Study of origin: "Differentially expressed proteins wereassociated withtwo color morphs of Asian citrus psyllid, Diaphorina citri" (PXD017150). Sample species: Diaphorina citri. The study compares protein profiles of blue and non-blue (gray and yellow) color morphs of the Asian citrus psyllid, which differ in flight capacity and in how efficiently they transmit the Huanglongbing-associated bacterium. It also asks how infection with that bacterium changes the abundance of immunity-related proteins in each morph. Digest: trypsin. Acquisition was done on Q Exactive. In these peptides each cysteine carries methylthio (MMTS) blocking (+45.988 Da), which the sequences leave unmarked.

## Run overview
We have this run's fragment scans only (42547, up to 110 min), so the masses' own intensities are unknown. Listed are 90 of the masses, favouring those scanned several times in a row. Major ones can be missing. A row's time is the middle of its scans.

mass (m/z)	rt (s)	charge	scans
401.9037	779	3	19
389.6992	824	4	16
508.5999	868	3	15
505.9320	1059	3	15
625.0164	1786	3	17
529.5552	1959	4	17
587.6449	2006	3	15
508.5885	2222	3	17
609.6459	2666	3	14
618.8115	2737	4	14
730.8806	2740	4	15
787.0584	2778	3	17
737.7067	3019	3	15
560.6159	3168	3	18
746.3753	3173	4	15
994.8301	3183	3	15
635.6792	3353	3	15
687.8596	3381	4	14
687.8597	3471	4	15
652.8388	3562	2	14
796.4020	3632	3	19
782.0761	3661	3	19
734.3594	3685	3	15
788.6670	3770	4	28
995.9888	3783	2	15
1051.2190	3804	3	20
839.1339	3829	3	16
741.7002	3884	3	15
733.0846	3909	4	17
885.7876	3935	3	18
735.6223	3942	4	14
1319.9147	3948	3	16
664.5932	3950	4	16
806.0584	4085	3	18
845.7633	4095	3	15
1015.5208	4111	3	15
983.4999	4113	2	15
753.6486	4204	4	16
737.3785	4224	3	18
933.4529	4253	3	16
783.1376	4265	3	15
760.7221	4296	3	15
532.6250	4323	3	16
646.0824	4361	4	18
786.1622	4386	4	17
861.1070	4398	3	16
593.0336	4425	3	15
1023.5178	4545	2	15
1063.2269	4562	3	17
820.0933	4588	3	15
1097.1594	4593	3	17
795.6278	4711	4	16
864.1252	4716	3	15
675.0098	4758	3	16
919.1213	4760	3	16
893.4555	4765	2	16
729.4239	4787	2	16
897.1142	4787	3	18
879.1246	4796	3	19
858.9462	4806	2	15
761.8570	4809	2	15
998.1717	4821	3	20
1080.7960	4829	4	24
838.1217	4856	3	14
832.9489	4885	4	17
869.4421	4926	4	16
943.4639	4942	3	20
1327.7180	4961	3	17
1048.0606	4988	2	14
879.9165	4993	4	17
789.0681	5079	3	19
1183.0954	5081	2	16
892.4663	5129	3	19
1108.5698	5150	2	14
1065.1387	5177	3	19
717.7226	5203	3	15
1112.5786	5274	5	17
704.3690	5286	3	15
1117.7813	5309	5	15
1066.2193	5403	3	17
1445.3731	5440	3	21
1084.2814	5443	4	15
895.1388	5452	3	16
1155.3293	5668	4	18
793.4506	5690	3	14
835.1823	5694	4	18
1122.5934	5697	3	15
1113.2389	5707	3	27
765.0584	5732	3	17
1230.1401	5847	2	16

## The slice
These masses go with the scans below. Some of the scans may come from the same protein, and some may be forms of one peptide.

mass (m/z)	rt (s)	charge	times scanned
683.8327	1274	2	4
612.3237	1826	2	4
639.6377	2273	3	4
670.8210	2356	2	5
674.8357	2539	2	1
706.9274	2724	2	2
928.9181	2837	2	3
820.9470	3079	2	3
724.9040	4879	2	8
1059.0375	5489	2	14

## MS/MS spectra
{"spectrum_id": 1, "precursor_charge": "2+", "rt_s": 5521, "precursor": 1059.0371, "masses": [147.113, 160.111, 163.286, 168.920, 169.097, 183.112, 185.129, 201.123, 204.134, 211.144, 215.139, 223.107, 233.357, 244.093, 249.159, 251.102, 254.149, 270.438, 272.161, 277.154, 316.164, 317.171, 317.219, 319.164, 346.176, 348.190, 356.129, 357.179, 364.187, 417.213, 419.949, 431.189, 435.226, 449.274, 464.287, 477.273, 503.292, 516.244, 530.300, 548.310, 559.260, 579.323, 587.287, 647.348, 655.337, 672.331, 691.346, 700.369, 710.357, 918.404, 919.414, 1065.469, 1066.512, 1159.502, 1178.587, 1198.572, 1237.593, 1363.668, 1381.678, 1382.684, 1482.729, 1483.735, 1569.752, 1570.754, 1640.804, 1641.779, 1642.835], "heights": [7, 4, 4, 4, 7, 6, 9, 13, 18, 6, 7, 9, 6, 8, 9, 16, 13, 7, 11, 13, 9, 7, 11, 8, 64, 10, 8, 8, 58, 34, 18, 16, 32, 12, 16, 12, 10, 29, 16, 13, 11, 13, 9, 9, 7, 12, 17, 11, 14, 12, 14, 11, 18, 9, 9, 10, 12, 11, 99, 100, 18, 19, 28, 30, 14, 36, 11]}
Matches: {"LSYLASTPAFDQIMDFLGK": "99%"}
Assignments:
147.11	y1
169.10	internal-PA
183.11	b2-H2O
185.13	internal-LA
201.12	b2
204.13	y2
223.11	internal-SY-CO
244.09	internal-DQ
249.16	internal-YL-CO
251.10	internal-SY
254.15	internal-LAS-H2O
272.16	internal-LAS
277.15	internal-YL
316.16	internal-PAF
317.22	y3
346.18	b3-H2O
348.19	internal-YLA
357.18	internal-DQI
364.19	b3
417.21	internal-TPAF
431.19	internal-PAFD
435.23	internal-SYLA
449.27	a4
464.29	y4
477.27	b4
530.30	b5-H2O
548.31	b5
579.32	y5
672.33	internal-PAFDQI
691.35	y12²⁺
710.36	y6
1066.51	y9
1363.67	y12-H2O
1381.68	y12
1382.68	y12 M+1
1482.73	y13
1483.74	y13 M+1
1569.75	y14
1570.75	y14 M+1
1640.80	y15

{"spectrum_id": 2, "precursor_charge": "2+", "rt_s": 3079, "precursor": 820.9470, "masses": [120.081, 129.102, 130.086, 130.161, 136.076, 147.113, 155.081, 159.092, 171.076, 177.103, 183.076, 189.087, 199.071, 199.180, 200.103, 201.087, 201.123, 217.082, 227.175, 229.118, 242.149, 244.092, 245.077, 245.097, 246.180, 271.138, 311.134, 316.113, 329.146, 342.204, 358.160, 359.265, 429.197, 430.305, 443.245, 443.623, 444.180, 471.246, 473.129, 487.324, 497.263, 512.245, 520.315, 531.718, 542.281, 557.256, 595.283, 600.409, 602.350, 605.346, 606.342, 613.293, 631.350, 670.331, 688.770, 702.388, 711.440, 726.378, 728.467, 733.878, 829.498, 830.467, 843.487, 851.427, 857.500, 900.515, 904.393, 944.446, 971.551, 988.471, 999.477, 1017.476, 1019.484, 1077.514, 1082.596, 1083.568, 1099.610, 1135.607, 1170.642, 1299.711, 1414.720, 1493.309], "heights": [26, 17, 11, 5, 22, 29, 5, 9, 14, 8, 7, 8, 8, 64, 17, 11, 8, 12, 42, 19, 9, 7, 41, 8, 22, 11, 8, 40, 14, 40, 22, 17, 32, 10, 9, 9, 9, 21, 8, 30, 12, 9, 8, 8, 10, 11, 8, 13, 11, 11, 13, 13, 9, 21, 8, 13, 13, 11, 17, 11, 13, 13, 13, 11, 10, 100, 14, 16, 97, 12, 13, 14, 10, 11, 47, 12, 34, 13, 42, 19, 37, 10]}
Matches: {"ILDEAQAGDQLGALVK": "99%"}
Assignments:
129.10	y1-H2O
130.09	y1-NH3
147.11	y1
183.08	internal-EA-H2O
199.18	a2
200.10	internal-AQ
201.09	internal-EA
201.12	internal-LD-CO
217.08	internal-DE-CO
227.18	b2
229.12	internal-LD
242.15	internal-QL
244.09	internal-DQ
245.08	internal-DE
246.18	y2
271.14	internal-AQA
311.13	internal-EAQ-H2O
316.11	internal-DEA
329.15	internal-EAQ
342.20	b3
358.16	internal-LDE
359.27	y3
429.20	internal-LDEA
430.31	y4
471.25	b4
487.32	y5
542.28	b5
600.41	y6
670.33	b6
711.44	y7-NH3
728.47	y7
843.49	y8
900.52	y9
971.55	y10
1082.60	y11-NH3
1099.61	y11
1170.64	y12
1414.72	y14

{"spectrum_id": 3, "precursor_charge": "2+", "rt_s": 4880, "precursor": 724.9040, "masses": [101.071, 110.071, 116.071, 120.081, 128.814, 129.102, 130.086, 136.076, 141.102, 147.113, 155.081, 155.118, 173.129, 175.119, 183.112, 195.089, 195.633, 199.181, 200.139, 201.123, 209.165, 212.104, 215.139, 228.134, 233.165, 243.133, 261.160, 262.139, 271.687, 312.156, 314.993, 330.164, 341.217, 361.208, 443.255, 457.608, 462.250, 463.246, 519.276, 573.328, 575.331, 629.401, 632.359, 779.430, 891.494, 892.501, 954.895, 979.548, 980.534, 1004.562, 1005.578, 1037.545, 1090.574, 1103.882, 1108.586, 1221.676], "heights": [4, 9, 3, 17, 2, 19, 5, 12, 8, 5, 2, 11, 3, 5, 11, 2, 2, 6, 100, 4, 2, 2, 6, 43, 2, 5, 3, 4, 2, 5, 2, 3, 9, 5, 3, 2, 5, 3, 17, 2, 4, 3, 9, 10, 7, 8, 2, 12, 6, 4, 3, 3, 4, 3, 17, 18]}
Matches: {"NIIESLFLGTVDK": "99%"}
Assignments:
120.08	immonium F
129.10	y1-H2O
130.09	y1-NH3
147.11	y1
173.13	internal-SL-CO
183.11	internal-SL-H2O
200.14	a2
201.12	internal-SL
215.14	internal-IE-CO
228.13	b2
233.17	internal-LF-CO
243.13	internal-IE
261.16	internal-LF
262.14	y2
312.16	internal-IES-H2O
330.16	internal-IES
341.22	b3
361.21	y3
462.25	y4
519.28	y5
632.36	y6
779.43	y7
892.50	y8
979.55	y9
1090.57	y10-H2O
1108.59	y10
1221.68	y11

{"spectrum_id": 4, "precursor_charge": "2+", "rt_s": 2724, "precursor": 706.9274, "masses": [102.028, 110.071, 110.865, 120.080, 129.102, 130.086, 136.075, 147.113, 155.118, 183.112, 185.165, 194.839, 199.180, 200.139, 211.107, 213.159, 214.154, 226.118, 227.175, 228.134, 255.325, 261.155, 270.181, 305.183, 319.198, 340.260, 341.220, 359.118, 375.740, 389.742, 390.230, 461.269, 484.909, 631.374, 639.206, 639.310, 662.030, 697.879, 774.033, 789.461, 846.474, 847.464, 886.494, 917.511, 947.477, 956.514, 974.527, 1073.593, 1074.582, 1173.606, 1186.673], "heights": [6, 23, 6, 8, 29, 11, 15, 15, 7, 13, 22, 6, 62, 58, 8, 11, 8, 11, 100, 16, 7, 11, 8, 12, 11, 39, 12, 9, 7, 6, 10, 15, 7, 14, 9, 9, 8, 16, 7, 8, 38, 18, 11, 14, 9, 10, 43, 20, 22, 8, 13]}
Matches: {"LIIVGAGASGIAAATK": "99%"}
Assignments:
129.10	y1-H2O
130.09	y1-NH3
147.11	y1
185.17	internal-IV-CO
199.18	a2
213.16	internal-IV
227.18	b2
228.13	internal-VGA
270.18	internal-IVG
319.20	y3
340.26	b3
341.22	internal-IVGA
390.23	y4
461.27	y5
631.37	y7
789.46	y9
846.47	y10
917.51	y11
956.51	y12-H2O
974.53	y12
1073.59	y13
1186.67	y14

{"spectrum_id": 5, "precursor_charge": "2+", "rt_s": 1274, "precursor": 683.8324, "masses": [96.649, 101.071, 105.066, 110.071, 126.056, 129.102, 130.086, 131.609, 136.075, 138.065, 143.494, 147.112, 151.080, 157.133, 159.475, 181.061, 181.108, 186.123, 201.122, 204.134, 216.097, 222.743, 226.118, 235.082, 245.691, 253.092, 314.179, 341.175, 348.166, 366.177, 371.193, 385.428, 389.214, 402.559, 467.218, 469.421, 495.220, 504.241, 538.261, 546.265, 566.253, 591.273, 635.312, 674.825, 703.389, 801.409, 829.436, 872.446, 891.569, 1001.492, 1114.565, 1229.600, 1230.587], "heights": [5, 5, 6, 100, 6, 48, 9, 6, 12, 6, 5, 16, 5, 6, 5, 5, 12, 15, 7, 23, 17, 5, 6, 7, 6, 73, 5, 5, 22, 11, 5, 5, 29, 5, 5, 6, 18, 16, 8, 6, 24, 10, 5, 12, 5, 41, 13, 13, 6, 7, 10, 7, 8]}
Matches: {"HDLEAPLSN[Deamidated]GQGK": "99%"}
Assignments:
101.07	immonium Q
110.07	immonium H
129.10	y1-H2O
130.09	y1-NH3
147.11	y1
186.12	y2-H2O
201.12	internal-LS
204.13	y2
235.08	b2-H2O
253.09	b2
348.17	b3-H2O
366.18	b3
389.21	y4
495.22	b4
504.24	y5
538.26	a5
566.25	b5
591.27	y6
674.83	precursor-H2O²⁺
801.41	y8
872.45	y9
1001.49	y10
1114.57	y11
1229.60	y12

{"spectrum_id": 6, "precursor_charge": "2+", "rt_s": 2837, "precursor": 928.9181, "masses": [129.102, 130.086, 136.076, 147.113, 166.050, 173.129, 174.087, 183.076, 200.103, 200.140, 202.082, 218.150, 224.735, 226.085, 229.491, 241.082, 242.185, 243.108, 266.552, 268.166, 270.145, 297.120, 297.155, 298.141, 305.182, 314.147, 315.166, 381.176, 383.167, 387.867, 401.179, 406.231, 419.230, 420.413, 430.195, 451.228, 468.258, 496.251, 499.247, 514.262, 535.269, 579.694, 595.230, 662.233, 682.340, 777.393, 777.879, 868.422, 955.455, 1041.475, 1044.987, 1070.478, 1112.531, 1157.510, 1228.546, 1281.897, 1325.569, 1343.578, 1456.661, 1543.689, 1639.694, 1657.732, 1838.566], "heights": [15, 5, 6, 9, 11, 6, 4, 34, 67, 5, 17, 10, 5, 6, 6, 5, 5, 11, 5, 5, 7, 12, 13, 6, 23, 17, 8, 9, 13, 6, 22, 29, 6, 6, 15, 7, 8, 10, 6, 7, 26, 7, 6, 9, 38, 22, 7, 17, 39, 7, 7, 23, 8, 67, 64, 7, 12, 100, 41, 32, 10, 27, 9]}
Matches: {"AQNSLDASDSWFETSAK": "99%"}
Assignments:
129.10	y1-H2O
130.09	y1-NH3
147.11	y1
174.09	internal-NS-CO
183.08	b2-NH3
200.10	b2
200.14	y2-H2O
202.08	internal-NS
218.15	y2
243.11	internal-QN
297.12	b3-NH3
297.16	internal-NSL-H2O
305.18	y3
314.15	b3
315.17	internal-NSL
383.17	b4-H2O
401.18	b4
406.23	y4
430.20	internal-NSLD
496.25	b5-H2O
514.26	b5
535.27	y5
682.34	y6
868.42	y7
955.46	y8
1070.48	y9
1157.51	y10
1228.55	y11
1325.57	y12-H2O
1343.58	y12
1456.66	y13
1543.69	y14
1639.69	b15
1657.73	y15

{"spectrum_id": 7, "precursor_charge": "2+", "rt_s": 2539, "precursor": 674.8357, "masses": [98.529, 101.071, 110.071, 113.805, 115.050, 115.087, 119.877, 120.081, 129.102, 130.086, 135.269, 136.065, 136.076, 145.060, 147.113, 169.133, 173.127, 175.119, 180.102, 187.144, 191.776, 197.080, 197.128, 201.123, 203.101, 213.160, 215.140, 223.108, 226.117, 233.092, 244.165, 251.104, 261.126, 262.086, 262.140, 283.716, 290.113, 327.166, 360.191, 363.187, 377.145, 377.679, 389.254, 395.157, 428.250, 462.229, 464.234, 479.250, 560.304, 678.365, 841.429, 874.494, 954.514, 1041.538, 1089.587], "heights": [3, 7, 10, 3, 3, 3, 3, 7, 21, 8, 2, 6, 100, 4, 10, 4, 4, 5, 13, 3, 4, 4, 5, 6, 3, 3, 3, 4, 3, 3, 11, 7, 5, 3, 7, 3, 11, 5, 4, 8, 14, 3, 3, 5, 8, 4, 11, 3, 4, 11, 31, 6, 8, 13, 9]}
Matches: {"GSYSIYTLTTDK": "99%"}
Assignments:
129.10	y1-H2O
130.09	y1-NH3
136.08	immonium Y
145.06	b2
147.11	y1
173.13	internal-SI-CO
187.14	internal-TL-CO
197.13	internal-TL-H2O
201.12	internal-SI
203.10	internal-TT
215.14	internal-TL
223.11	internal-SY-CO
233.09	internal-SY-H2O
251.10	internal-SY
262.14	y2
290.11	b3-H2O
363.19	y3
377.15	b4-H2O
395.16	b4
464.23	y4
479.25	internal-YTLT
678.37	y6
841.43	y7
954.51	y8
1041.54	y9

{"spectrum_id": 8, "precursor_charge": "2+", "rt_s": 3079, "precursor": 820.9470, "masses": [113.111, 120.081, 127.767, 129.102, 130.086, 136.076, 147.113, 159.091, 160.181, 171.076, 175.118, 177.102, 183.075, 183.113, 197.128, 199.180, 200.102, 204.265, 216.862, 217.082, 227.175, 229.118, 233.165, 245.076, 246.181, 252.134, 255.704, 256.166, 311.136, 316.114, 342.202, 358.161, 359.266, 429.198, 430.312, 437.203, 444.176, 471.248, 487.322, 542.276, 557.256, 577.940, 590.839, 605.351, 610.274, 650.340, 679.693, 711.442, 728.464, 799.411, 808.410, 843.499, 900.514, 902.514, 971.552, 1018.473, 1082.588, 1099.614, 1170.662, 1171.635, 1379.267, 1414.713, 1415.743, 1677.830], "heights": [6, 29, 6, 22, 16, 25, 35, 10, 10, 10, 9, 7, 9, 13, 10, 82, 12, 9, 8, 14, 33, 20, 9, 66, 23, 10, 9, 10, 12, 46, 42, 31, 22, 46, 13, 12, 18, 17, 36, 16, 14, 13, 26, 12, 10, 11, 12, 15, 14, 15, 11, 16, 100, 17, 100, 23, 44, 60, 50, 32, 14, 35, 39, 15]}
Same precursor as scan 2 and at about the same time. Shared peaks include scan 2's y5, y7, y8, y9, y10, y11, y12 and y14.
Matches: {"ILDEAQAGDQLGALVK": "99%"}
Assignments:
129.10	y1-H2O
130.09	y1-NH3
147.11	y1
199.18	a2
200.10	internal-AQ
217.08	internal-DE-CO
227.18	b2
229.12	internal-LD
245.08	internal-DE
246.18	y2
316.11	internal-DEA
342.20	b3
358.16	internal-LDE
359.27	y3
429.20	internal-LDEA
471.25	b4
487.32	y5
542.28	b5
650.34	y13²⁺
711.44	y7-NH3
728.46	y7
843.50	y8
900.51	y9
971.55	y10
1082.59	y11-NH3
1099.61	y11
1170.66	y12
1414.71	y14

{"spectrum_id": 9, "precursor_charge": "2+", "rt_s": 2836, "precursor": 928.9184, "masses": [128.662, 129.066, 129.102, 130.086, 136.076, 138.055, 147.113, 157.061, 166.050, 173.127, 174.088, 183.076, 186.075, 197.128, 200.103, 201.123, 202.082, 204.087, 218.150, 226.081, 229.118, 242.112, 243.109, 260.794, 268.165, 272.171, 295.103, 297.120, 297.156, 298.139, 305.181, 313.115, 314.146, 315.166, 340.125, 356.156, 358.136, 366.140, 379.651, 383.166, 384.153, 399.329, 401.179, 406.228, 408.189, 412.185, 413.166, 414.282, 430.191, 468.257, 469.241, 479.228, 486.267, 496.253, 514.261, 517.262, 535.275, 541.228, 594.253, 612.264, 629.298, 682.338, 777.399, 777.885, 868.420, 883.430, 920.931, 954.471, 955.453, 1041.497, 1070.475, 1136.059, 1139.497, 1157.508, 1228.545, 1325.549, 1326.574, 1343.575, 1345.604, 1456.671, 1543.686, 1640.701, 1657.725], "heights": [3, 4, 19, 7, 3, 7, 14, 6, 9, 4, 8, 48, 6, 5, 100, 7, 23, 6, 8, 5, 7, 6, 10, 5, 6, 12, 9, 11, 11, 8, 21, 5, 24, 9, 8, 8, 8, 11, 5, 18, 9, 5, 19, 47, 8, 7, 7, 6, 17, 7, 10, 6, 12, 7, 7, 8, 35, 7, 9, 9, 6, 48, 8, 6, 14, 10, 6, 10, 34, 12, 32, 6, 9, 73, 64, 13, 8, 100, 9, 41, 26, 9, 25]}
The same precursor as scan 6 and at about the same time. Shared peaks include that scan's y8, y9, y10, y11, y12, y13, y14 and y15.
Matches: {"AQNSLDASDSWFETSAK": "99%"}
Assignments:
129.10	y1-H2O
130.09	y1-NH3
147.11	y1
174.09	internal-NS-CO
183.08	b2-NH3
200.10	b2
201.12	y2-NH3
202.08	internal-NS
218.15	y2
229.12	internal-LD
243.11	internal-QN
297.12	b3-NH3
297.16	internal-NSL-H2O
305.18	y3
314.15	b3
315.17	internal-NSL
383.17	b4-H2O
384.15	b4-NH3
401.18	b4
406.23	y4
430.19	internal-NSLD
486.27	a5
496.25	b5-H2O
514.26	b5
517.26	y5-H2O
535.28	y5
612.26	b6-NH3
629.30	b6
682.34	y6
868.42	y7
955.45	y8
1070.48	y9
1139.50	y10-H2O
1157.51	y10
1228.55	y11
1325.55	y12-H2O
1343.58	y12
1456.67	y13
1543.69	y14
1640.70	y15-NH3
1657.73	y15

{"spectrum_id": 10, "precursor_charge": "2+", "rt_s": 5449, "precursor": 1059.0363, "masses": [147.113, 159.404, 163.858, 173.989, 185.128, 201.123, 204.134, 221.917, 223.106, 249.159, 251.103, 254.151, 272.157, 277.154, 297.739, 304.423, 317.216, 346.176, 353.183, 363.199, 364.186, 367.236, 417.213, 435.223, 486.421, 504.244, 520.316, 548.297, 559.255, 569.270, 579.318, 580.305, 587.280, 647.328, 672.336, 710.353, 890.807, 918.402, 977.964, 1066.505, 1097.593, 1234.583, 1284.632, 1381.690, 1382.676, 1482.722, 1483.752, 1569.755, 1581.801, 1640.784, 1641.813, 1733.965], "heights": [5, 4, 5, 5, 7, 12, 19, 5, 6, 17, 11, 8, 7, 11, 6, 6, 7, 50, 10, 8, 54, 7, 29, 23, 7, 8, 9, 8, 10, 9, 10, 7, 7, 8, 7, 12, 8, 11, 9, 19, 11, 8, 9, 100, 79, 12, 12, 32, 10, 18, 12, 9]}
Same precursor as scan 1. The peaks in common include that scan's y3, y5, y6, y9, y12, y13, y14 and y15.
Matches: {"LSYLASTPAFDQIMDFLGK": "99%"}
Assignments:
147.11	y1
185.13	internal-LA
201.12	b2
204.13	y2
223.11	internal-SY-CO
249.16	internal-YL-CO
251.10	internal-SY
277.15	internal-YL
317.22	y3
346.18	b3-H2O
364.19	b3
417.21	internal-TPAF
435.22	internal-SYLA
504.24	internal-FDQI
579.32	y5
672.34	internal-PAFDQI
710.35	y6
1066.51	y9
1284.63	y11
1381.69	y12
1482.72	y13
1569.76	y14
1640.78	y15

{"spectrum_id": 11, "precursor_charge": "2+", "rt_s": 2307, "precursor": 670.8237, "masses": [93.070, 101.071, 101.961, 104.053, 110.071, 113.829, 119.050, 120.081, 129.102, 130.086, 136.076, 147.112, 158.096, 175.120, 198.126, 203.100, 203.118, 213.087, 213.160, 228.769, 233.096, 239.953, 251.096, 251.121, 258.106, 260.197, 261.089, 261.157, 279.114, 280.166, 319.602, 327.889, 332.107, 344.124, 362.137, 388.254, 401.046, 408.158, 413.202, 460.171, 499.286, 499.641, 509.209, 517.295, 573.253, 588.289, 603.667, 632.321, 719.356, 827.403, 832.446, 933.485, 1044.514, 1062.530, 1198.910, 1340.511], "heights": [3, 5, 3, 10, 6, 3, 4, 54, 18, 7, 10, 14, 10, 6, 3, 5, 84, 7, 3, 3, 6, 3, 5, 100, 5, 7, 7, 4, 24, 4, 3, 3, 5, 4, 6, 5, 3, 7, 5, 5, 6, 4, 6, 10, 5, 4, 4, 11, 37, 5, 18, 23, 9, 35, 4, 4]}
Matches: {"FMETLSDEQIK": "99%"}
Assignments:
101.07	immonium Q
104.05	immonium M
120.08	immonium F
129.10	y1-H2O
130.09	y1-NH3
147.11	y1
233.10	internal-ME-CO
251.12	a2
258.11	internal-EQ
260.20	y2
261.09	internal-ME
279.11	b2
332.11	internal-SDE
344.12	internal-MET-H2O
362.14	internal-MET
388.25	y3
408.16	b3
499.29	y4-H2O
509.21	b4
517.30	y4
588.29	y10-H2O²⁺
632.32	y5
719.36	y6
832.45	y7
933.49	y8
1044.51	y9-H2O
1062.53	y9

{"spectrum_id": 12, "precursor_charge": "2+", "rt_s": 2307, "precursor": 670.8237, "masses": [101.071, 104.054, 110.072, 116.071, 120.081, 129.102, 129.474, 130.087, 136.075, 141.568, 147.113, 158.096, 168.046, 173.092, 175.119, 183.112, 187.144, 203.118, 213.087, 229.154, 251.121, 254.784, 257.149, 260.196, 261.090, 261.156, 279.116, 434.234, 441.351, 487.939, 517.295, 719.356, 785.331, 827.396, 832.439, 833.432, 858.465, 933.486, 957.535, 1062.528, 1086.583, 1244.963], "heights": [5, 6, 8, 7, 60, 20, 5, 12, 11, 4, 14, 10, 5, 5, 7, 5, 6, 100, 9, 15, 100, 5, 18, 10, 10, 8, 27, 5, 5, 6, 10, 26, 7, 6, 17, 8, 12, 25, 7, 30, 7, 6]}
The same precursor as scan 11 and at about the same time. Recurring here: that scan's b2, y1, y2, y4, y6, y7, y8 and y9.
Matches: {"FMETLSDEQIK": "99%"}
Assignments:
101.07	immonium Q
104.05	immonium M
120.08	immonium F
129.10	y1-H2O
130.09	y1-NH3
147.11	y1
251.12	a2
260.20	y2
261.09	internal-ME
279.12	b2
517.30	y4
719.36	y6
832.44	y7
933.49	y8
1062.53	y9

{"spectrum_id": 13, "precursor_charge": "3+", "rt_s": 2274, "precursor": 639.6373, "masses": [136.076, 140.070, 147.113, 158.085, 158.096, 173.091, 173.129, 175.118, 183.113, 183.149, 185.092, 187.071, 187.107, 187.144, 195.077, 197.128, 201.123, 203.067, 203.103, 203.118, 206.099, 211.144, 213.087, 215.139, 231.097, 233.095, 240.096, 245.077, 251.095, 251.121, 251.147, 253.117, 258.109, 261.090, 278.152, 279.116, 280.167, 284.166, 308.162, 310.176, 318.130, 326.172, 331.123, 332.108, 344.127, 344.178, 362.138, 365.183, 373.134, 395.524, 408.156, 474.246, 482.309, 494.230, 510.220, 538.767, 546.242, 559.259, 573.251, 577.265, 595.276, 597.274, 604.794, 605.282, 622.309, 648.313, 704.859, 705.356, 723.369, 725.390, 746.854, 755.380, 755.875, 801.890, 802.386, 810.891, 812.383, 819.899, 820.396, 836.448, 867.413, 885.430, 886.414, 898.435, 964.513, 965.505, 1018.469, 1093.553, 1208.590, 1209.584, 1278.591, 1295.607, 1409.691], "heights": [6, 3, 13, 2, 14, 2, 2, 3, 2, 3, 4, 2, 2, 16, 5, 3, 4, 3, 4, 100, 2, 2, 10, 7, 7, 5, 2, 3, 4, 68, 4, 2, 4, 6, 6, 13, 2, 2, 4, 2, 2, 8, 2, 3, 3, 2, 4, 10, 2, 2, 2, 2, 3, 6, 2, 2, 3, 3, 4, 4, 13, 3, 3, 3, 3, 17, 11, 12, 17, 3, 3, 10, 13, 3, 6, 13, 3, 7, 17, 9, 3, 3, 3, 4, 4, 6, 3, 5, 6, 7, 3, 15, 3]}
Compared with scan 11, this peptide measures about 576.26 Da heavier. Shared peaks include that scan's b2, b3 and y1. Moved by the same mass: scan 11's y2 to 836.45 (y7 here), y3 to 964.51 (y8 here), y4 to 1093.55 (y9 here), y5 to 1208.59 (y10 here), y6 to 1295.61 (y11 here).
Matches: {"FMETLSDEQIKTESMK": "99%"}
Assignments:
147.11	y1
173.13	internal-LS-CO
183.11	internal-LS-H2O
187.14	internal-TL-CO
197.13	internal-TL-H2O
201.12	internal-LS
203.07	internal-SD
203.10	internal-ET-CO
213.09	internal-ET-H2O
215.14	internal-TL
231.10	internal-ET
233.10	internal-ME-CO
240.10	internal-EQ-H2O
245.08	internal-DE
251.12	a2
258.11	internal-EQ
261.09	internal-ME
278.15	y2
279.12	b2
318.13	internal-TES
332.11	internal-SDE
344.13	internal-MET-H2O
362.14	internal-MET
365.18	y3
373.13	internal-DEQ
408.16	b3
474.25	y8-NH3²⁺
494.23	y4
538.77	y9-NH3²⁺
577.27	y5-H2O
595.28	y5
604.79	y10²⁺
648.31	y11²⁺
704.86	y12²⁺
705.36	y6-H2O
723.37	y6
746.85	y13-NH3²⁺
755.38	y13²⁺
755.88	y13²⁺ M+1
810.89	y14-H2O²⁺
819.90	y14²⁺
836.45	y7
885.43	y15²⁺
964.51	y8
1093.55	y9
1208.59	y10
1209.58	y10 M+1
1278.59	y11-NH3
1295.61	y11

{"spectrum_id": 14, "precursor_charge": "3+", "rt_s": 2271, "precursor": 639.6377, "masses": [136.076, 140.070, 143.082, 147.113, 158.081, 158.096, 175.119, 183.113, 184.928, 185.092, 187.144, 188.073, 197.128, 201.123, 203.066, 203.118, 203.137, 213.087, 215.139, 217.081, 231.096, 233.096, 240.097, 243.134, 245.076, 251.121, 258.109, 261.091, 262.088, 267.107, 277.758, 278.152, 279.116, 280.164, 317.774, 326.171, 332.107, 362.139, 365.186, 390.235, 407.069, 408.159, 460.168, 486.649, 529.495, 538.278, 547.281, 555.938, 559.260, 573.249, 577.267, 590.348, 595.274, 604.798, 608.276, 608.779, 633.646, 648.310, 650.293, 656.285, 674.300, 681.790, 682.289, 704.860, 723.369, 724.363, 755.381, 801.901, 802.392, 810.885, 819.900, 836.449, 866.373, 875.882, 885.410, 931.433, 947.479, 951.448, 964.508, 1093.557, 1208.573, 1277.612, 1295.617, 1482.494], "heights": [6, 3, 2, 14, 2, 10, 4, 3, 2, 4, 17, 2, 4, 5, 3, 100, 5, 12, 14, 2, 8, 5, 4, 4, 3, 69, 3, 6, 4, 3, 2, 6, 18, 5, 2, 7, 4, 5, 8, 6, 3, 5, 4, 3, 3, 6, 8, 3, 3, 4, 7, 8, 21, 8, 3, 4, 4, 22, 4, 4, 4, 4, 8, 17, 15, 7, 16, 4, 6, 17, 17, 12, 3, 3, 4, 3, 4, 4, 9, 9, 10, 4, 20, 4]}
Same precursor as scan 13 and at about the same time. Shared peaks include that scan's y10, y10²⁺, y11, y11²⁺, y12²⁺, y13²⁺, y14²⁺ and y15²⁺.
Matches: {"FMETLSDEQIKTESMK": "99%"}
Assignments:
147.11	y1
183.11	internal-LS-H2O
187.14	internal-TL-CO
197.13	internal-TL-H2O
201.12	internal-LS
203.07	internal-SD
213.09	internal-ET-H2O
215.14	internal-TL
217.08	internal-ES
231.10	internal-ET
233.10	internal-ME-CO
240.10	internal-EQ-H2O
245.08	internal-DE
251.12	a2
258.11	internal-EQ
261.09	internal-ME
278.15	y2
279.12	b2
332.11	internal-SDE
362.14	internal-MET
365.19	y3
408.16	b3
460.17	internal-SDEQ
538.28	y9-H2O²⁺
547.28	y9²⁺
577.27	y5-H2O
595.27	y5
604.80	y10²⁺
648.31	y11²⁺
704.86	y12²⁺
723.37	y6
755.38	y13²⁺
810.89	y14-H2O²⁺
819.90	y14²⁺
836.45	y7
885.41	y15²⁺
947.48	y8-NH3
964.51	y8
1093.56	y9
1208.57	y10
1277.61	y11-H2O
1295.62	y11

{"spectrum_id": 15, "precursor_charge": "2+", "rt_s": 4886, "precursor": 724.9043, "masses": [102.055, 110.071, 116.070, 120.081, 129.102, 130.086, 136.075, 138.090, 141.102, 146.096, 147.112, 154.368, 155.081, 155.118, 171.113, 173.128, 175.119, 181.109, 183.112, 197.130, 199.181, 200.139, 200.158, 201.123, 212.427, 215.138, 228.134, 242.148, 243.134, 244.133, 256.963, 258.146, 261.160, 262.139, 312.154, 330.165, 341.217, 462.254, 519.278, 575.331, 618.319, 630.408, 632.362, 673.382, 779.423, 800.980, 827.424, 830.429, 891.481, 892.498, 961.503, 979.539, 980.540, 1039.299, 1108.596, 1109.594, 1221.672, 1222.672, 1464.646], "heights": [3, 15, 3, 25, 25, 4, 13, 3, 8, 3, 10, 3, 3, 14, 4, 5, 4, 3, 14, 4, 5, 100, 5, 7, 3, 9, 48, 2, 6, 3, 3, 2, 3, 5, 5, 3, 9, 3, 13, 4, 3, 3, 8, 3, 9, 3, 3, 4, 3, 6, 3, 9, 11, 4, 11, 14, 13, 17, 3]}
The same precursor as scan 3 and at about the same time. The peaks in common include scan 3's y4, y5, y6, y7, y8, y9, y10 and y11.
Matches: {"NIIESLFLGTVDK": "99%"}
Assignments:
102.06	immonium E
120.08	immonium F
129.10	y1-H2O
130.09	y1-NH3
147.11	y1
171.11	internal-LG
173.13	internal-SL-CO
183.11	internal-SL-H2O
200.14	a2
201.12	internal-SL
215.14	internal-IE-CO
228.13	b2
243.13	internal-IE
244.13	y2-H2O
258.15	internal-GTV
261.16	internal-LF
262.14	y2
312.15	internal-IES-H2O
330.17	internal-IES
341.22	b3
462.25	y4
519.28	y5
632.36	y6
779.42	y7
892.50	y8
979.54	y9
1108.60	y10
1109.59	y10 M+1
1221.67	y11
1222.67	y11 M+1

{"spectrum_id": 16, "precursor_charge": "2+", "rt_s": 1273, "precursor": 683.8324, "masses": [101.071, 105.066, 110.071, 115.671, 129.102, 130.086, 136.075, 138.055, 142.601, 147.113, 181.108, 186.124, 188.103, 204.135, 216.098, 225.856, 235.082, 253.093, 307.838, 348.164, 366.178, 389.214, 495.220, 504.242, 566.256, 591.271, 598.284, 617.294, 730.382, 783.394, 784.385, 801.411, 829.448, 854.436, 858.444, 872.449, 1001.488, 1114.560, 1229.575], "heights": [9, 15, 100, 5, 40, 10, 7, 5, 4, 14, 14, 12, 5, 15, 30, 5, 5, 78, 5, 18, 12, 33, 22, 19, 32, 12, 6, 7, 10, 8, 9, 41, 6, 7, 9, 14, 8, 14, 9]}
The same precursor as scan 5 and at about the same time. Shared peaks include that scan's y1, y2, y4, y5, y6, y8, y9 and y10.
Matches: {"HDLEAPLSN[Deamidated]GQGK": "98%"}
Assignments:
101.07	immonium Q
110.07	immonium H
129.10	y1-H2O
130.09	y1-NH3
147.11	y1
186.12	y2-H2O
204.14	y2
235.08	b2-H2O
253.09	b2
348.16	b3-H2O
366.18	b3
389.21	y4
495.22	b4
504.24	y5
566.26	b5
591.27	y6
598.28	internal-PLSN[Deamidated]GQ
783.39	y8-H2O
784.39	y8-NH3
801.41	y8
854.44	y9-H2O
872.45	y9
1001.49	y10

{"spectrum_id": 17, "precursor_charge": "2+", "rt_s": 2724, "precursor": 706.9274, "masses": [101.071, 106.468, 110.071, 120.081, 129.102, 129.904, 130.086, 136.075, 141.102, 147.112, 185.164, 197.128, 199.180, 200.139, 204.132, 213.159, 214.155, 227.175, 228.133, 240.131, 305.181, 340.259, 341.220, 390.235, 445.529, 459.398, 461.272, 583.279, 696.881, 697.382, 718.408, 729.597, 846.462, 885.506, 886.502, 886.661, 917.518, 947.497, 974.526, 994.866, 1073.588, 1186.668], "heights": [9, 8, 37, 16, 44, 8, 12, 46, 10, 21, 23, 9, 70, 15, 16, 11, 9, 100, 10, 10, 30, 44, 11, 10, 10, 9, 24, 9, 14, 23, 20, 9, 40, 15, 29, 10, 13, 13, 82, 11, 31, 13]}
Same precursor as scan 4 and at about the same time. Recurring here: that scan's b3, y1, y4, y5, y10, y12, y13 and y14.
Matches: {"LIIVGAGASGIAAATK": "99%"}
Assignments:
129.10	y1-H2O
130.09	y1-NH3
147.11	y1
185.16	internal-IV-CO
199.18	a2
213.16	internal-IV
227.18	b2
228.13	internal-VGA
340.26	b3
341.22	internal-IVGA
390.24	y4
461.27	y5
718.41	y8
846.46	y10
974.53	y12
1073.59	y13
1186.67	y14

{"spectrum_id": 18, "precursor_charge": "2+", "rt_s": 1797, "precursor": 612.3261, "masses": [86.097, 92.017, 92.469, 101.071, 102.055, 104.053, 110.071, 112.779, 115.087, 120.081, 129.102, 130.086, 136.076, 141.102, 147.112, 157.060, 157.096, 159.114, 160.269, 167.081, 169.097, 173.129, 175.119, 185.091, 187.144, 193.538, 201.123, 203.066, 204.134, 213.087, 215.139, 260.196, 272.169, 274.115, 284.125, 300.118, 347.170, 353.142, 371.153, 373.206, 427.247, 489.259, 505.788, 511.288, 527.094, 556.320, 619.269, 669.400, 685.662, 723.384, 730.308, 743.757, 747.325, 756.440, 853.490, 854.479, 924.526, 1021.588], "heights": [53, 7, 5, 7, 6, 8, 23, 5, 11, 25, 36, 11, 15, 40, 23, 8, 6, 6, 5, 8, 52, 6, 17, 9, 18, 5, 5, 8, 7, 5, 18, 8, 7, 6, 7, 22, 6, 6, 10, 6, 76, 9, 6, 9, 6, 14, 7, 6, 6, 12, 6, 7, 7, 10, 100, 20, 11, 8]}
Matches: {"SDPAPSLNAVPR": "99%"}
Assignments:
86.10	immonium L/I
141.10	internal-PA-CO
157.10	internal-PS-CO
167.08	internal-PS-H2O
169.10	internal-PA
173.13	internal-SL-CO
175.12	y1
185.09	internal-PS
201.12	internal-SL
203.07	b2
213.09	internal-DP
272.17	y2
284.13	internal-DPA
300.12	b3
353.14	b4-H2O
371.15	b4
427.25	y8²⁺
511.29	y10²⁺
556.32	y5
669.40	y6
756.44	y7
853.49	y8
924.53	y9
1021.59	y10

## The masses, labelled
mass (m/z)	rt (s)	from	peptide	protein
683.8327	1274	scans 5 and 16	HDLEAPLSN[Deamidated]GQGK	Spermine oxidase-like isoform X1 (A0A1S4EN64)
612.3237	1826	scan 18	SDPAPSLNAVPR	Spermine oxidase-like isoform X1 (A0A1S4EN64)
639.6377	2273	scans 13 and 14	FMETLSDEQIKTESMK	Spermine oxidase-like isoform X1 (A0A1S4EN64)
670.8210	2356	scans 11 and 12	FMETLSDEQIK	Spermine oxidase-like isoform X1 (A0A1S4EN64)
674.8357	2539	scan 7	GSYSIYTLTTDK	Spermine oxidase-like isoform X1 (A0A1S4EN64)
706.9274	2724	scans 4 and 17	LIIVGAGASGIAAATK	Spermine oxidase-like isoform X1 (A0A1S4EN64)
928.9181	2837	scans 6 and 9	AQNSLDASDSWFETSAK	Spermine oxidase-like isoform X1 (A0A1S4EN64)
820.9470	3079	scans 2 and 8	ILDEAQAGDQLGALVK	Elongation factor Tu, mitochondrial-like (A0A3Q0IUS7)
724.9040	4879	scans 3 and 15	NIIESLFLGTVDK	Spermine oxidase-like isoform X1 (A0A1S4EN64)
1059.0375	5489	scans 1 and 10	LSYLASTPAFDQIMDFLGK	Spermine oxidase-like isoform X1 (A0A1S4EN64)

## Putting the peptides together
- Scans 1, 3, 4, 5, 6, 7, 9, 10, 11, 12, 13, 14, 15, 16, 17 and 18: 9 peptides of Spermine oxidase-like isoform X1 (LOC103519269, A0A1S4EN64). These scans cover residues 30-45, 170-205, 307-319, 389-404, 435-446, 452-464 and 499-510 of its 512 residues.